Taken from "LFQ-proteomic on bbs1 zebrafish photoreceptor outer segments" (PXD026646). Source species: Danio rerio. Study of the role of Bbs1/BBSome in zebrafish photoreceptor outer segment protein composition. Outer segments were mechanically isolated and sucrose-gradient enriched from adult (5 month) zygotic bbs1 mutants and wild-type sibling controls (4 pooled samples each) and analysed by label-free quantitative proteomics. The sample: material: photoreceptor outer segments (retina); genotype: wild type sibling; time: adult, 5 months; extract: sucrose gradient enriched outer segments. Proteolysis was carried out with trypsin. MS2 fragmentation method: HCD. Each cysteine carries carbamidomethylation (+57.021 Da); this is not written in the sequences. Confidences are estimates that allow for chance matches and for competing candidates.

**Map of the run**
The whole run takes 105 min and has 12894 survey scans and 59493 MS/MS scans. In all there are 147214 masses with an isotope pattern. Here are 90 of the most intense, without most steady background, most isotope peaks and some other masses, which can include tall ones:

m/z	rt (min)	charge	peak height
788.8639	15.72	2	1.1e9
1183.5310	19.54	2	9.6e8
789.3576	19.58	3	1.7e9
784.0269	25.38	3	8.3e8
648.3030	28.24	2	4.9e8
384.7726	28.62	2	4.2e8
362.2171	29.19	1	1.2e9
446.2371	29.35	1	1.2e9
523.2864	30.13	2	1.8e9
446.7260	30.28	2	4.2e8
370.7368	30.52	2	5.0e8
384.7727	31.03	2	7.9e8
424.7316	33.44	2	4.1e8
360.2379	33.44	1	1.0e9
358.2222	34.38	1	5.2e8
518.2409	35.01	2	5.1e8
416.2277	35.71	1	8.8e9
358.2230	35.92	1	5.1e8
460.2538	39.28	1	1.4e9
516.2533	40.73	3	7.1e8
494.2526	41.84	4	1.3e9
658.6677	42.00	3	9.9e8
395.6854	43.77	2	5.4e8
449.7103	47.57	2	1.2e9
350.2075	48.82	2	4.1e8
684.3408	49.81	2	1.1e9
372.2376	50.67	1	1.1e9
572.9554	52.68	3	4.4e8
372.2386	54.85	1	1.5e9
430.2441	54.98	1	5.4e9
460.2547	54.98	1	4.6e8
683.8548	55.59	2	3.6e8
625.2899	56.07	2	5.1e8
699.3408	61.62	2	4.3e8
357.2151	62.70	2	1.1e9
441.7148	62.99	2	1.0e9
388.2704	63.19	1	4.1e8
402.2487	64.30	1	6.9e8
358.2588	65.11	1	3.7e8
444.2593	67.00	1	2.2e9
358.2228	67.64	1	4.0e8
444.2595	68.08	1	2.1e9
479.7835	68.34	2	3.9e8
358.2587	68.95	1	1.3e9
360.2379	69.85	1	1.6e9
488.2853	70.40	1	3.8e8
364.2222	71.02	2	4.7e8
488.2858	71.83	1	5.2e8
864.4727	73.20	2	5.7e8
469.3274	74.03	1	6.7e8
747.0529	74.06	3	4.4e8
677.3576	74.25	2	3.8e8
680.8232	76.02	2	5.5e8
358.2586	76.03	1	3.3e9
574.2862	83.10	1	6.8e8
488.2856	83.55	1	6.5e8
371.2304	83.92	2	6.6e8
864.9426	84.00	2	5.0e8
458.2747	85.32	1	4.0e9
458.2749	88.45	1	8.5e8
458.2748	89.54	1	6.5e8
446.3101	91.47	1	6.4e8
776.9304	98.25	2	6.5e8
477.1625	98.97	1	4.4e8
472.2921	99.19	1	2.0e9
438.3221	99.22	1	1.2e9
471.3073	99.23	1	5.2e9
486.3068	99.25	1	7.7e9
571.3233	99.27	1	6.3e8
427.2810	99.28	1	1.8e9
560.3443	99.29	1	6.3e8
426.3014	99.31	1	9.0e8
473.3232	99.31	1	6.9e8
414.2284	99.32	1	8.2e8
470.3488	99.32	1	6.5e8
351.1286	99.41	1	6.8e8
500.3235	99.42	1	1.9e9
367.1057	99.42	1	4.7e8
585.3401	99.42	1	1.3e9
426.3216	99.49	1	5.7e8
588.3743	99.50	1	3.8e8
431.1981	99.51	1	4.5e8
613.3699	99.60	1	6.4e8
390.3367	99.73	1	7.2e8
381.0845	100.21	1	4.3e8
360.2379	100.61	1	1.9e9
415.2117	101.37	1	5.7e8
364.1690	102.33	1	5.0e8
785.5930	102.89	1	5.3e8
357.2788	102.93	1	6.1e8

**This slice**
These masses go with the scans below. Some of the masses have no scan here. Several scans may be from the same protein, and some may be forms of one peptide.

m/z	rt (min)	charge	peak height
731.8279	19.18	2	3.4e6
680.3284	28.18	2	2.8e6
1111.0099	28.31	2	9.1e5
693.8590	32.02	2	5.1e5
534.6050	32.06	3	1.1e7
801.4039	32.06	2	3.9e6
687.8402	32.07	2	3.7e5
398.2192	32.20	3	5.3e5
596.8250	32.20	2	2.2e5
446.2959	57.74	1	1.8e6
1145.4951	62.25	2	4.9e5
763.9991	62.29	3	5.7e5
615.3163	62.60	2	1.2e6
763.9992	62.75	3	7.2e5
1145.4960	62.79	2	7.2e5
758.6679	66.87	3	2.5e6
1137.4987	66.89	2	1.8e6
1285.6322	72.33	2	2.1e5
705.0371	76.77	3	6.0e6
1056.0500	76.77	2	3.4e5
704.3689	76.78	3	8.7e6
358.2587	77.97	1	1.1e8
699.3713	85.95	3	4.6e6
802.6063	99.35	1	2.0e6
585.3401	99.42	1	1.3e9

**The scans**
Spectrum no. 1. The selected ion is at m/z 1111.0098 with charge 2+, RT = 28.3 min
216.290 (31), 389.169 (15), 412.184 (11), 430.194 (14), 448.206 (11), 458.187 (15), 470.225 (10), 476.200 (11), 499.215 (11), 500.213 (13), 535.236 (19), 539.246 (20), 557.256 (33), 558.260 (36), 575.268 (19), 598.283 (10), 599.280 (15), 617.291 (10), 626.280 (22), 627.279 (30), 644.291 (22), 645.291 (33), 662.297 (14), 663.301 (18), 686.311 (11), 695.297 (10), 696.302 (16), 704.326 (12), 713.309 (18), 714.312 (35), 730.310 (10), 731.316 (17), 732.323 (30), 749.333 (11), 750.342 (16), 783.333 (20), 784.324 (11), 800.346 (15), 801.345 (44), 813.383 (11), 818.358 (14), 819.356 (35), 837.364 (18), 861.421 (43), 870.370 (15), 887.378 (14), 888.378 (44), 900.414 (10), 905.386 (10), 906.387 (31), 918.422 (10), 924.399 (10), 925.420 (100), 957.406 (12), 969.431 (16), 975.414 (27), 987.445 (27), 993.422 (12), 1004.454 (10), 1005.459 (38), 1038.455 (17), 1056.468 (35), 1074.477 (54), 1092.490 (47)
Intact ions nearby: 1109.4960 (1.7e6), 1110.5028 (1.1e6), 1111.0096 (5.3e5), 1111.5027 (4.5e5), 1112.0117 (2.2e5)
Peak annotations: none made
Peptide: none found

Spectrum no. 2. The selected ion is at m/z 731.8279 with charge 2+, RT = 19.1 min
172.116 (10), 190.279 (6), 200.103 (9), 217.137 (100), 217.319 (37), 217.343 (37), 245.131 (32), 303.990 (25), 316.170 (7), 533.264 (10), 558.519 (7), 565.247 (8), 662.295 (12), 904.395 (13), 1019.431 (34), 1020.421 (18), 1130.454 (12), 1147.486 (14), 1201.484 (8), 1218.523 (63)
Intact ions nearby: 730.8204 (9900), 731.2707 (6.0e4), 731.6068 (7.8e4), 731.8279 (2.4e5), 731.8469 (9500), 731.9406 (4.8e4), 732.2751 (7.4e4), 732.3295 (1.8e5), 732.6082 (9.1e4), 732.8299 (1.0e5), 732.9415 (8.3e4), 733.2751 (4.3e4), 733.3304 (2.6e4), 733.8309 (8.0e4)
Peak annotations: y4 = 533.26; y5 = 662.30; y7 = 904.40; y8 = 1019.43; y9 = 1147.49; y10 = 1218.52; b2 = 245.13; b3 = 316.17; y9-NH3 = 1130.45; y9-H2O^2 = 565.25; y10-NH3 = 1201.48; a2 = 217.14; internal-AQ = 200.10
Peptide: MIAQDNQEEEQK, probability 99%
Source protein: Complexin-3b (cplx3b, D2K290)

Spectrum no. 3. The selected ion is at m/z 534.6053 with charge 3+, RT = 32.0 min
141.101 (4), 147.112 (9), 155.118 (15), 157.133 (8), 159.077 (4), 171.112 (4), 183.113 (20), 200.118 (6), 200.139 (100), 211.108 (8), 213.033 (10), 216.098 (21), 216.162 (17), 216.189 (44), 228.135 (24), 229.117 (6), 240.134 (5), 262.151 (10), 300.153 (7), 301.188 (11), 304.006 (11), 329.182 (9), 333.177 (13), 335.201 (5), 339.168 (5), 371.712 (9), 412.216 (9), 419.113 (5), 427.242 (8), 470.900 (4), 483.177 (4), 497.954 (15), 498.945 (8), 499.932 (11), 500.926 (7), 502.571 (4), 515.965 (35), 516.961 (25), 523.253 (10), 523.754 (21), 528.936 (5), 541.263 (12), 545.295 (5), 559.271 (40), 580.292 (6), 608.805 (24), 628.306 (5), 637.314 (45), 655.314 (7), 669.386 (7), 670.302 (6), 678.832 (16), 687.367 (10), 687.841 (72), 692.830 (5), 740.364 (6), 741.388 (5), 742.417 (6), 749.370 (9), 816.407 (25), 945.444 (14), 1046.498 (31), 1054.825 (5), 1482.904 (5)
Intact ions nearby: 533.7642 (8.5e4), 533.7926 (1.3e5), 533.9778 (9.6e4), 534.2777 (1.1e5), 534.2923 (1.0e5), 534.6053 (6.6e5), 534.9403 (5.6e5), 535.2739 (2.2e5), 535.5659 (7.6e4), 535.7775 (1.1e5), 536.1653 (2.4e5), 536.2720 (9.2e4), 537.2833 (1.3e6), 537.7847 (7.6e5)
Peak annotations: y1 = 147.11; y3 = 333.18; y5 = 559.27; y6 = 687.37; y7 = 816.41; y8 = 945.44; y9 = 1046.50; y9^2 = 523.75; y10^2 = 580.29; y11^2 = 608.81; y12^2 = 637.31; y13^2 = 687.84; b2 = 228.14; b3 = 329.18; y5-H2O = 541.26; y12-H2O^2 = 628.31; y13-H2O^2 = 678.83; b2-NH3 = 211.11; b13-NH3^2 = 655.31; a2 = 200.14; a3 = 301.19; internal-TG = 159.08; internal-GL = 171.11; internal-TGG = 216.10; internal-KPEG = 412.22
Peptide: NLTGGLTEEKPEGEK, probability 99%
Source protein: Complexin-3b (cplx3b, D2K290)

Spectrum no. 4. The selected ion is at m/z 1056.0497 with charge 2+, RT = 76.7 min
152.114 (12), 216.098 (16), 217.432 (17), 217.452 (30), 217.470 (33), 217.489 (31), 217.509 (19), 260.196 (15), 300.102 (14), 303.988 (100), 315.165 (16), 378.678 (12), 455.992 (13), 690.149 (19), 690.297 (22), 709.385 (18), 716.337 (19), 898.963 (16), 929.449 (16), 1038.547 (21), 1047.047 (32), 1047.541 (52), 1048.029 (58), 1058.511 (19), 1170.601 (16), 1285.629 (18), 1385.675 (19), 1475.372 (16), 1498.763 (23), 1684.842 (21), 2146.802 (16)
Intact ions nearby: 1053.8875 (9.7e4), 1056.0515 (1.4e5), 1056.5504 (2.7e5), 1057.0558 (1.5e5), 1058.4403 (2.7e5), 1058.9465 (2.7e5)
Peak annotations: y2 = 260.20; y6 = 716.34; y8 = 929.45; y12 = 1385.68; y13 = 1498.76; y16^2 = 898.96; b2 = 216.10; b3 = 315.17; b7-NH3 = 709.39; parent-H2O^2 = 1047.05; parent-NH3^2 = 1047.54
Peptide: QSVLGQLTNIQNVDM[Oxidation]GHLK, probability 90%
Source protein: Complexin-3b (cplx3b, D2K290)

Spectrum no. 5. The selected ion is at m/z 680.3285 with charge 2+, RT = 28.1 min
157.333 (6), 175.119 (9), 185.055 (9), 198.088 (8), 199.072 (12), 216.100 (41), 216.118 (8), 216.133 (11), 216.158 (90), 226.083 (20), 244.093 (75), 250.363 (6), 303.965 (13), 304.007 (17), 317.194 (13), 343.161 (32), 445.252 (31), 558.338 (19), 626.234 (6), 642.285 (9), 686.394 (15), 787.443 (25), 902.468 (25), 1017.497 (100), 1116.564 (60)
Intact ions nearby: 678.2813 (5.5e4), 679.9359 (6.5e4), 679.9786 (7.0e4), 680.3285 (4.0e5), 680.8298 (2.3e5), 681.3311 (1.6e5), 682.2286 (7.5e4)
Peak annotations: y1 = 175.12; y3 = 317.19; y4 = 445.25; y5 = 558.34; y6 = 686.39; y7 = 787.44; y8 = 902.47; y9 = 1017.50; y10 = 1116.56; b2 = 244.09; b3 = 343.16; b2-H2O = 226.08; a2 = 216.10
Peptide: NEVDDTQIQAAR, probability 99%
Source protein: Complexin-3b (cplx3b, D2K290)

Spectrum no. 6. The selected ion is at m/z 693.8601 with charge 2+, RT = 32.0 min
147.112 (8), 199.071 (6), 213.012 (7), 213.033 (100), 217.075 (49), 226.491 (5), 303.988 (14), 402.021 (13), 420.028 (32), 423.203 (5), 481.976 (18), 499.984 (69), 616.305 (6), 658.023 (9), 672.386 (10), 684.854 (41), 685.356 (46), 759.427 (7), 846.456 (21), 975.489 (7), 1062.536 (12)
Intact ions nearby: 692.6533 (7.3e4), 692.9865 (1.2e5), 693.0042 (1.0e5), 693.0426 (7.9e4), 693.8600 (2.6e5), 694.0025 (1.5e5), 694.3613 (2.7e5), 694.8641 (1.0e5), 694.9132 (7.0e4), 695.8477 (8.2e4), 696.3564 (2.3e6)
Peak annotations: y1 = 147.11; y6 = 672.39; y7 = 759.43; y8 = 846.46; y9 = 975.49; y10 = 1062.54; parent-H2O^2 = 684.85; parent-NH3^2 = 685.36
Peptide: QPVSESSPVETVK, probability 98%
Source protein: Nuclear receptor-interacting protein 2 (nrip2, B0S7J7)

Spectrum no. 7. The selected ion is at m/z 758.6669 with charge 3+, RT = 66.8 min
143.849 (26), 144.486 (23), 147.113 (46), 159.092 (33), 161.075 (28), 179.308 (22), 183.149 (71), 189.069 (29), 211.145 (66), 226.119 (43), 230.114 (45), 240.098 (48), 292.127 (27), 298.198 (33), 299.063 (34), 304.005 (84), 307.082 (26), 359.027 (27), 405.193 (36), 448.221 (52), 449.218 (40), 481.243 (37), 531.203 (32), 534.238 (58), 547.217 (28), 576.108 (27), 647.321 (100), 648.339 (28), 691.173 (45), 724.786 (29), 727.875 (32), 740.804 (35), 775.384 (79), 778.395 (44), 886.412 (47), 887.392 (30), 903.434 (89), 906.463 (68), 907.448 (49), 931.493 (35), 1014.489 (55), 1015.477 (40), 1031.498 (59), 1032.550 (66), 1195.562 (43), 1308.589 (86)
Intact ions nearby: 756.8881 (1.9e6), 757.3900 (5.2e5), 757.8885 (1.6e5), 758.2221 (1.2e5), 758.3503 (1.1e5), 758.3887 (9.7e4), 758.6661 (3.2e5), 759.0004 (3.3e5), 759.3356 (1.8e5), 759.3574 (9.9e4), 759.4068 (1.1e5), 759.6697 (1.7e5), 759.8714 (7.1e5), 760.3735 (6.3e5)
Peak annotations: y1 = 147.11; y3 = 405.19; y4 = 534.24; y5 = 647.32; y6 = 775.38; y7 = 903.43; y8 = 1031.50; b2 = 189.07; b5 = 547.22; y7-NH3 = 886.41; y8-NH3 = 1014.49; a2 = 161.08
Peptide: GMTQEEFEQYQQQLEEEK, probability 99%
Source protein: Complexin-3b (cplx3b, D2K290)

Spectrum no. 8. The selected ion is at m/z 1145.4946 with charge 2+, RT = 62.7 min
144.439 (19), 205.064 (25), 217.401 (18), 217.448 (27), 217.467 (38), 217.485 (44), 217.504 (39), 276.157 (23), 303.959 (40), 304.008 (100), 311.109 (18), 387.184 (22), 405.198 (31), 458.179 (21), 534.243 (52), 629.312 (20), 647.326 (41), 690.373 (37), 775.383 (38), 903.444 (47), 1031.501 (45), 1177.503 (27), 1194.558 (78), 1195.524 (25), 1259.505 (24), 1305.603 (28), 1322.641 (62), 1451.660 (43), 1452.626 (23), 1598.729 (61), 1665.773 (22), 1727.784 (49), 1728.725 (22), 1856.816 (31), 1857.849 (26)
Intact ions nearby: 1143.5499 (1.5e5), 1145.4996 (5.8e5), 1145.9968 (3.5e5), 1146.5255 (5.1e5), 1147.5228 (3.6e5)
Compared with scan 7, the neutral mass is about 16.00 Da heavier. Recurring here: that scan's y3, y4, y5, y6, y7 and y8. Shifted by that mass: scan 7's b2 to 205.06.
Peak annotations: y2 = 276.16; y3 = 405.20; y4 = 534.24; y5 = 647.33; y6 = 775.38; y7 = 903.44; y8 = 1031.50; y9 = 1194.56; y10 = 1322.64; y11 = 1451.66; y12 = 1598.73; y13 = 1727.78; y14 = 1856.82; b2 = 205.06; b10 = 1259.51; y3-H2O = 387.18; y5-H2O = 629.31; y10-NH3 = 1305.60
Peptide: GM[Oxidation]TQEEFEQYQQQLEEEK, probability 99%
Source protein: Complexin-3b (cplx3b, D2K290)

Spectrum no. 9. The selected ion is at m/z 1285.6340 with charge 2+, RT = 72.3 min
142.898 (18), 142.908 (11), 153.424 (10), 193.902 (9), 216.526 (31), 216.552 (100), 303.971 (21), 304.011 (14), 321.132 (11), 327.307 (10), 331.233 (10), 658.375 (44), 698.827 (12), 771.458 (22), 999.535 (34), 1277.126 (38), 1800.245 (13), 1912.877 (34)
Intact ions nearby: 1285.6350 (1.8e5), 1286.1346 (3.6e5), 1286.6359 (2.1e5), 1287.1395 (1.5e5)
Peak annotations: y3 = 331.23; y6 = 658.38; y7 = 771.46; b17 = 1912.88
Peptide: NEVDDTQIQAARDDVELPTELAK, probability 60%
Source protein: Complexin-3b (cplx3b, D2K290), if the peptide is right

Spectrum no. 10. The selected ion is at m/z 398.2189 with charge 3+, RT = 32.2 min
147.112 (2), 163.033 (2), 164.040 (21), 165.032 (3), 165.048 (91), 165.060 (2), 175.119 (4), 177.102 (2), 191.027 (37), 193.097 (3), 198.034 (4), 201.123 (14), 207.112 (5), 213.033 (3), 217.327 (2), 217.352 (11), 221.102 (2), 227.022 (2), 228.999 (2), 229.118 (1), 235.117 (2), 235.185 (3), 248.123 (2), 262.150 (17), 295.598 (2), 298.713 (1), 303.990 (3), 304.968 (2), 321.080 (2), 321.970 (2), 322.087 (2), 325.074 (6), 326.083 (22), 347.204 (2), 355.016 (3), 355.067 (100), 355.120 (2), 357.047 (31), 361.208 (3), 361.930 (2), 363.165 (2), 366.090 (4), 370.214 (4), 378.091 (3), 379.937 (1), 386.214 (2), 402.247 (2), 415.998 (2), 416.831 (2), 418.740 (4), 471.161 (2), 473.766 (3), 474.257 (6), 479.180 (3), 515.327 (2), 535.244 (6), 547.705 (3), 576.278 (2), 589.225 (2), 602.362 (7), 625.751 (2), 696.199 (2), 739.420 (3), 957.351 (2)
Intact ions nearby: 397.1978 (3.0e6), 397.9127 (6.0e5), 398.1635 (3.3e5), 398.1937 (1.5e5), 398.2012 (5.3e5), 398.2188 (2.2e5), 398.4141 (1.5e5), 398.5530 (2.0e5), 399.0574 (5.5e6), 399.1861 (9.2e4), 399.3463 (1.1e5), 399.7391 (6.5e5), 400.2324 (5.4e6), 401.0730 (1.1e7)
Peak annotations: y1 = 175.12; y3 = 402.25; y4 = 515.33; y5 = 602.36; y6 = 739.42; y6^2 = 370.21; y7^2 = 418.74; b2 = 229.12; y6-H2O^2 = 361.21; y8-H2O^2 = 473.77; y8-NH3^2 = 474.26; a2 = 201.12
Peptide: DLQPHSIVQR, probability 90%
Source protein: Nuclear receptor-interacting protein 2 (nrip2, B0S7J7)

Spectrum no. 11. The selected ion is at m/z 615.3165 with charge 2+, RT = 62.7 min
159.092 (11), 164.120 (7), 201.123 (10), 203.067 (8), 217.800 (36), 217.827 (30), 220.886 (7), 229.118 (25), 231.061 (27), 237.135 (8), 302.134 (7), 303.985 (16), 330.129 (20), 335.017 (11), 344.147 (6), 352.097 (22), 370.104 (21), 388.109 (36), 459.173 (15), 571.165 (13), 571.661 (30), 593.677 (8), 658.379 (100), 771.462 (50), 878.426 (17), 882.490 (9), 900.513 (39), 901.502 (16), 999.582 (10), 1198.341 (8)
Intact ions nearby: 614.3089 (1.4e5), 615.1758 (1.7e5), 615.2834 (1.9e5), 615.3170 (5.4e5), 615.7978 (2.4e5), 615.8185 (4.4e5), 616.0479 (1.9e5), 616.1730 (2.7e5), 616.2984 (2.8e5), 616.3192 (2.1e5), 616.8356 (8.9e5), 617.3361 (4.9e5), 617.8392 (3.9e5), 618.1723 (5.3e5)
Peak annotations: y6 = 658.38; y7 = 771.46; y8 = 900.51; y9 = 999.58; b2 = 231.06; b3 = 330.13; b4 = 459.17; y2-NH3 = 201.12; y8-H2O = 882.49; a2 = 203.07; a3 = 302.13; internal-VE = 229.12; internal-DVE = 344.15
Peptide: DDVELPTELAK, probability 90%
Source protein: Complexin-3b (cplx3b, D2K290)

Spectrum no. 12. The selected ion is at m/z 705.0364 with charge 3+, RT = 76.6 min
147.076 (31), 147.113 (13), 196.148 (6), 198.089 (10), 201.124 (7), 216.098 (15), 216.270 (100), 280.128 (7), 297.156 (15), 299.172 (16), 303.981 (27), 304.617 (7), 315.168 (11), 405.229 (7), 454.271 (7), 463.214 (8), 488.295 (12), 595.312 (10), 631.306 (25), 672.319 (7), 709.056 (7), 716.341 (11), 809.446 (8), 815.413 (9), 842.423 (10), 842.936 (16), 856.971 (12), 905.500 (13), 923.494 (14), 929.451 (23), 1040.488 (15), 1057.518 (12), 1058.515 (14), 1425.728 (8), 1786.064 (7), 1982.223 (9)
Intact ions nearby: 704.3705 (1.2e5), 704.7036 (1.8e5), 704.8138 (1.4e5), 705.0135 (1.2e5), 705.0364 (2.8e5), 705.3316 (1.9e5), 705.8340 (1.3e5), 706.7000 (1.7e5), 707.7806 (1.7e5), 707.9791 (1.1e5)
Peak annotations: y1 = 147.11; y4 = 454.27; y6 = 716.34; y7 = 815.41; y8 = 929.45; y9 = 1057.52; y15^2 = 842.42; b2 = 216.10; b3 = 315.17; y9-NH3 = 1040.49; b2-H2O = 198.09; b3-H2O = 297.16; b6-H2O = 595.31; b8-H2O = 809.45; b9-H2O = 923.49; internal-LGQ = 299.17; y9 iso1 = 1058.52
Peptide: QSVLGQLTNIQNVDM[Oxidation]GHLK as its M+2 isotope, probability 99%
Source protein: Complexin-3b (cplx3b, D2K290)

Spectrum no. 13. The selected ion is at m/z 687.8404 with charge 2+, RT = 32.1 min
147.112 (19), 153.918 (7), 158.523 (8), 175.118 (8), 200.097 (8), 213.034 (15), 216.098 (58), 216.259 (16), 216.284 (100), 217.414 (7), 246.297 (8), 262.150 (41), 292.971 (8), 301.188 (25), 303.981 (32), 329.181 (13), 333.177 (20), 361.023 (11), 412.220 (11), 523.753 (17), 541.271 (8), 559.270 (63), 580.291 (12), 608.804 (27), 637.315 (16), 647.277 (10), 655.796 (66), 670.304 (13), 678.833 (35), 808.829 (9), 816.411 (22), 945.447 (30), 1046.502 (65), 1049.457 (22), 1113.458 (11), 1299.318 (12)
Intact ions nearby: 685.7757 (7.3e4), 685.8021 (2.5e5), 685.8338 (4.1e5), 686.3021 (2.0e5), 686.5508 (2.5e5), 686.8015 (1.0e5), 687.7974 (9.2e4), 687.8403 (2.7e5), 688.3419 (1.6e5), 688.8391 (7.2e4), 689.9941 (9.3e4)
Compared with scan 3, the neutral mass is about 227.13 Da lighter. The two peak together, so the shorter may have broken off the longer in the ion source. Recurring here: scan 3's y1, y3, y8, y9, y9^2, y10^2, y11^2 and y12^2.
Peak annotations: y1 = 147.11; y3 = 333.18; y8 = 945.45; y9 = 1046.50; y9^2 = 523.75; y10^2 = 580.29; y11^2 = 608.80; y12^2 = 637.32; b3 = 216.10; b4 = 329.18; b6 = 559.27; b8 = 816.41; b5-H2O = 412.22; b7-H2O = 670.30; a4 = 301.19; parent-H2O^2 = 678.83
Peptide: TGGLTEEKPEGEK, probability 99%
Source protein: Complexin-3b (cplx3b, D2K290)

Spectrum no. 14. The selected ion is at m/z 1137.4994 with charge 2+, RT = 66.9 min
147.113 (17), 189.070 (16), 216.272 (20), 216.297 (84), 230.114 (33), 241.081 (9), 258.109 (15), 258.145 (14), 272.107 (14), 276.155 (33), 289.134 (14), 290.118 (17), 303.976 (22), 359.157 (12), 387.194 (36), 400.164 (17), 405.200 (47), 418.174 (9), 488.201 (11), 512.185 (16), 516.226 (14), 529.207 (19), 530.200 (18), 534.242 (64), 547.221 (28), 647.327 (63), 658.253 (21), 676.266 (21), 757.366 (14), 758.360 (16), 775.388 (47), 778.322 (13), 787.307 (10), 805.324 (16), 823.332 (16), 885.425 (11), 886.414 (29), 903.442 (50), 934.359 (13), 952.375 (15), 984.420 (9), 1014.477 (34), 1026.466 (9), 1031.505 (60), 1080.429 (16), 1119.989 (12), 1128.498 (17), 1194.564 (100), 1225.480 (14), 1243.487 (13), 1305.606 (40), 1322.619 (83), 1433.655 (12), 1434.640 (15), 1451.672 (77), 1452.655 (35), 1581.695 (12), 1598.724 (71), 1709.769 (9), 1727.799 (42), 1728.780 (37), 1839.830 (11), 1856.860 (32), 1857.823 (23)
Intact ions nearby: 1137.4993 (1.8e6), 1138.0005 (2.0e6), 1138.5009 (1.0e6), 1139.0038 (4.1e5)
Same neutral mass as scan 7, at another charge and at about the same time. Shared peaks include scan 7's b5, y1, y3, y4, y5, y6, y7 and y8.
Peak annotations: y1 = 147.11; y2 = 276.16; y3 = 405.20; y4 = 534.24; y5 = 647.33; y6 = 775.39; y7 = 903.44; y8 = 1031.51; y9 = 1194.56; y10 = 1322.62; y11 = 1451.67; y12 = 1598.72; y13 = 1727.80; b2 = 189.07; b3 = 290.12; b4 = 418.17; b5 = 547.22; b6 = 676.27; b7 = 823.33; b8 = 952.38; b9 = 1080.43; b10 = 1243.49; y2-H2O = 258.15; y3-H2O = 387.19; y4-H2O = 516.23; y6-H2O = 757.37; y6-NH3 = 758.36; y7-H2O = 885.43; y7-NH3 = 886.41; y8-NH3 = 1014.48; y10-NH3 = 1305.61; y11-H2O = 1433.66; y11-NH3 = 1434.64; y12-NH3 = 1581.70; y13-H2O = 1709.77; y15-NH3^2 = 984.42; b3-H2O = 272.11; b4-H2O = 400.16; b5-H2O = 529.21; b5-NH3 = 530.20; b6-H2O = 658.25; b7-H2O = 805.32; b8-H2O = 934.36; b10-H2O = 1225.48; parent-H2O^2 = 1128.50; internal-TQ = 230.11; internal-QE = 258.11; internal-TQE = 359.16; internal-TQEE = 488.20
Peptide: GMTQEEFEQYQQQLEEEK, probability 99%
Source protein: Complexin-3b (cplx3b, D2K290)

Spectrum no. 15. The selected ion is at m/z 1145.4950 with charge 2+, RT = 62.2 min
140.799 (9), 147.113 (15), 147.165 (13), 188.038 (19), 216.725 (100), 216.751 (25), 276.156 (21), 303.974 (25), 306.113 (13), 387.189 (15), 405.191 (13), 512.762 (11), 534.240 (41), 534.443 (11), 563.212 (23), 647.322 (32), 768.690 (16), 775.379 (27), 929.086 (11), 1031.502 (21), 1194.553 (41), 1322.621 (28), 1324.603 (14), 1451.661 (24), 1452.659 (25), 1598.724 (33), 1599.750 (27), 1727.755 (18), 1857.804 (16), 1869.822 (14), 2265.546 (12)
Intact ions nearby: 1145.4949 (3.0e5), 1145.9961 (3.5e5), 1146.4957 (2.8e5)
Same precursor as scan 8. The peaks in common include scan 8's y5, y6, y8, y9, y10, y11, y12 and y13.
Peak annotations: y1 = 147.11; y2 = 276.16; y3 = 405.19; y4 = 534.24; y5 = 647.32; y6 = 775.38; y8 = 1031.50; y9 = 1194.55; y10 = 1322.62; y11 = 1451.66; y12 = 1598.72; y13 = 1727.76; b3 = 306.11; b5 = 563.21; y3-H2O = 387.19; y11 iso1 = 1452.66
Peptide: GM[Oxidation]TQEEFEQYQQQLEEEK, probability 99%
Source protein: Complexin-3b (cplx3b, D2K290)

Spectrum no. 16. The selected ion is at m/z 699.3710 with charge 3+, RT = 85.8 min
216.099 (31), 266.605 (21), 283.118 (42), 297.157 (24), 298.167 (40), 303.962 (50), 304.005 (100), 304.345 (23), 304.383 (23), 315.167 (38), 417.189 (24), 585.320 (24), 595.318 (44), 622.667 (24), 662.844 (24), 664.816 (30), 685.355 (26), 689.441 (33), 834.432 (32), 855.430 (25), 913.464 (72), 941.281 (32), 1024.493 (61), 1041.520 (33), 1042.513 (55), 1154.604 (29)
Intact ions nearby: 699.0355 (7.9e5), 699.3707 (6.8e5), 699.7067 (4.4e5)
Peak annotations: y5 = 585.32; y8 = 913.46; y9 = 1041.52; y10 = 1154.60; y12^2 = 685.36; y15^2 = 834.43; b2 = 216.10; b3 = 315.17; y9-NH3 = 1024.49; b3-H2O = 297.16; b6-H2O = 595.32
Peptide: QSVLGQLTNIQNVDMGHLK as its M+1 isotope, probability 90%
Source protein: Complexin-3b (cplx3b, D2K290)

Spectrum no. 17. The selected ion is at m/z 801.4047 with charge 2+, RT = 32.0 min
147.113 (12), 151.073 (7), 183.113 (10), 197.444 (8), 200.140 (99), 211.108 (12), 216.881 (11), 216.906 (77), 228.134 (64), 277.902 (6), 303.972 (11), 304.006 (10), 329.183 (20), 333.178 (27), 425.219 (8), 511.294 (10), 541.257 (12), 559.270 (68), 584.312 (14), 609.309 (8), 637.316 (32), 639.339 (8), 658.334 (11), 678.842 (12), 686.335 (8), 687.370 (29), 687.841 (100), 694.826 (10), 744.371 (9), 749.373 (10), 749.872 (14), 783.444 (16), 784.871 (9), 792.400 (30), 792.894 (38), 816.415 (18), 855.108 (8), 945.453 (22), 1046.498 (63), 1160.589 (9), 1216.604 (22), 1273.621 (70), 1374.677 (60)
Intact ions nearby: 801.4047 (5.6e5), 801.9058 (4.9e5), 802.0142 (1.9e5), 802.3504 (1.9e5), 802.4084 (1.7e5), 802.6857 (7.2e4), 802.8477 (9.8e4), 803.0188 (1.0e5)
Same neutral mass as scan 3, at another charge and at about the same time. The peaks in common include scan 3's y3, y5, y6, y7, y8, y9, y12^2 and y13^2.
Peak annotations: y1 = 147.11; y3 = 333.18; y5 = 559.27; y6 = 687.37; y7 = 816.42; y8 = 945.45; y9 = 1046.50; y11 = 1216.60; y12 = 1273.62; y12^2 = 637.32; y13 = 1374.68; y13^2 = 687.84; b2 = 228.13; b3 = 329.18; y5-H2O = 541.26; y13-H2O^2 = 678.84; b2-NH3 = 211.11; b5-H2O = 425.22; b7-H2O = 639.34; a2 = 200.14; parent-H2O^2 = 792.40; parent-NH3^2 = 792.89
Peptide: NLTGGLTEEKPEGEK, probability 99%
Source protein: Complexin-3b (cplx3b, D2K290)

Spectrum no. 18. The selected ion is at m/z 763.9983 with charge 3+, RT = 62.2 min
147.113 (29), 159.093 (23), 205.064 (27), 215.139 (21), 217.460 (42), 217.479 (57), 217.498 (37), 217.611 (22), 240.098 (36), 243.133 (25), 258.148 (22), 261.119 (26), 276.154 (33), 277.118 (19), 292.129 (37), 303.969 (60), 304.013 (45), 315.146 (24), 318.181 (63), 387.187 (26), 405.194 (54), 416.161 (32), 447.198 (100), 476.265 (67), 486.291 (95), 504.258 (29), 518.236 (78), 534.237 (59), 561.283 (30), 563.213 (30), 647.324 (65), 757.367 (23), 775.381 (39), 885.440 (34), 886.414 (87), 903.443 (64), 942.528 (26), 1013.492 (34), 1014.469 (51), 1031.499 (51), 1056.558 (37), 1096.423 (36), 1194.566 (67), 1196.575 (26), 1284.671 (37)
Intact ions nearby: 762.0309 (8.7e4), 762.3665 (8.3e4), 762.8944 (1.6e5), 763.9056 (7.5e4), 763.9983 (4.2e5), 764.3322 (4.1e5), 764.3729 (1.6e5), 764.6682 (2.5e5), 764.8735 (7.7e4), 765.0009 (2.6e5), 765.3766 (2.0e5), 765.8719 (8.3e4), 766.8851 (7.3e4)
The same neutral mass as scan 8, at another charge and at about the same time. Recurring here: scan 8's y2, y3, y4, y5, y6, y7, y8 and y9.
Peak annotations: y1 = 147.11; y2 = 276.15; y3 = 405.19; y4 = 534.24; y5 = 647.32; y6 = 775.38; y7 = 903.44; y8 = 1031.50; y9 = 1194.57; b2 = 205.06; b5 = 563.21; b9 = 1096.42; y2-H2O = 258.15; y3-H2O = 387.19; y6-H2O = 757.37; y7-H2O = 885.44; y7-NH3 = 886.41; y8-H2O = 1013.49; y8-NH3 = 1014.47; b4-H2O = 416.16; internal-LE-CO = 215.14; internal-LE = 243.13; internal-EF = 277.12; internal-QY = 292.13
Peptide: GM[Oxidation]TQEEFEQYQQQLEEEK, probability 99%
Source protein: Complexin-3b (cplx3b, D2K290)

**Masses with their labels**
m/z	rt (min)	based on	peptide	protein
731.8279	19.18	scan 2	MIAQDNQEEEQK	cplx3b
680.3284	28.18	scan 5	NEVDDTQIQAAR	cplx3b
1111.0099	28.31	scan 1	no label	-
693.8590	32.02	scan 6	QPVSESSPVETVK	nrip2
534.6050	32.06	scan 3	NLTGGLTEEKPEGEK	cplx3b
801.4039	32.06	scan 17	NLTGGLTEEKPEGEK	cplx3b
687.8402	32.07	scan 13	TGGLTEEKPEGEK	cplx3b
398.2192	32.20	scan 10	DLQPHSIVQR	nrip2
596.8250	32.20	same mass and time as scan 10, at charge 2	DLQPHSIVQR	nrip2
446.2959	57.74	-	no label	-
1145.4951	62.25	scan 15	GM[Oxidation]TQEEFEQYQQQLEEEK	cplx3b
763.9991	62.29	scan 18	GM[Oxidation]TQEEFEQYQQQLEEEK	cplx3b
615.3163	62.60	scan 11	DDVELPTELAK	cplx3b
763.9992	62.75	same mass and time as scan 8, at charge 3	GM[Oxidation]TQEEFEQYQQQLEEEK	cplx3b
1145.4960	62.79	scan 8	GM[Oxidation]TQEEFEQYQQQLEEEK	cplx3b
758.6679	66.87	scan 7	GMTQEEFEQYQQQLEEEK	cplx3b
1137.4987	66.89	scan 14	GMTQEEFEQYQQQLEEEK	cplx3b
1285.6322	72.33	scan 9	NEVDDTQIQAARDDVELPTELAK (uncertain)	cplx3b, if the peptide is right
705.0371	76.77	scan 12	QSVLGQLTNIQNVDM[Oxidation]GHLK as its M+2 isotope	cplx3b
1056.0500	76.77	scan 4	QSVLGQLTNIQNVDM[Oxidation]GHLK	cplx3b
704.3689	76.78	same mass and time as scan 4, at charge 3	QSVLGQLTNIQNVDM[Oxidation]GHLK	cplx3b
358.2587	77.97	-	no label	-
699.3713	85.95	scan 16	QSVLGQLTNIQNVDMGHLK as its M+1 isotope	cplx3b
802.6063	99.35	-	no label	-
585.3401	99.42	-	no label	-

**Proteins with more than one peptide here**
- Scans 2, 3, 4, 5, 7, 8, 11, 12, 13, 14, 15, 16, 17 and 18: 7 peptides of Complexin-3b (cplx3b, D2K290). These scans cover residues 15-29, 36-53 and 83-136 of its 156 residues. Scan 9 may belong here too.
- Scans 6 and 10: 2 peptides of Nuclear receptor-interacting protein 2 (nrip2, B0S7J7). These scans cover residues 50-59 and 209-221 of its 296 residues.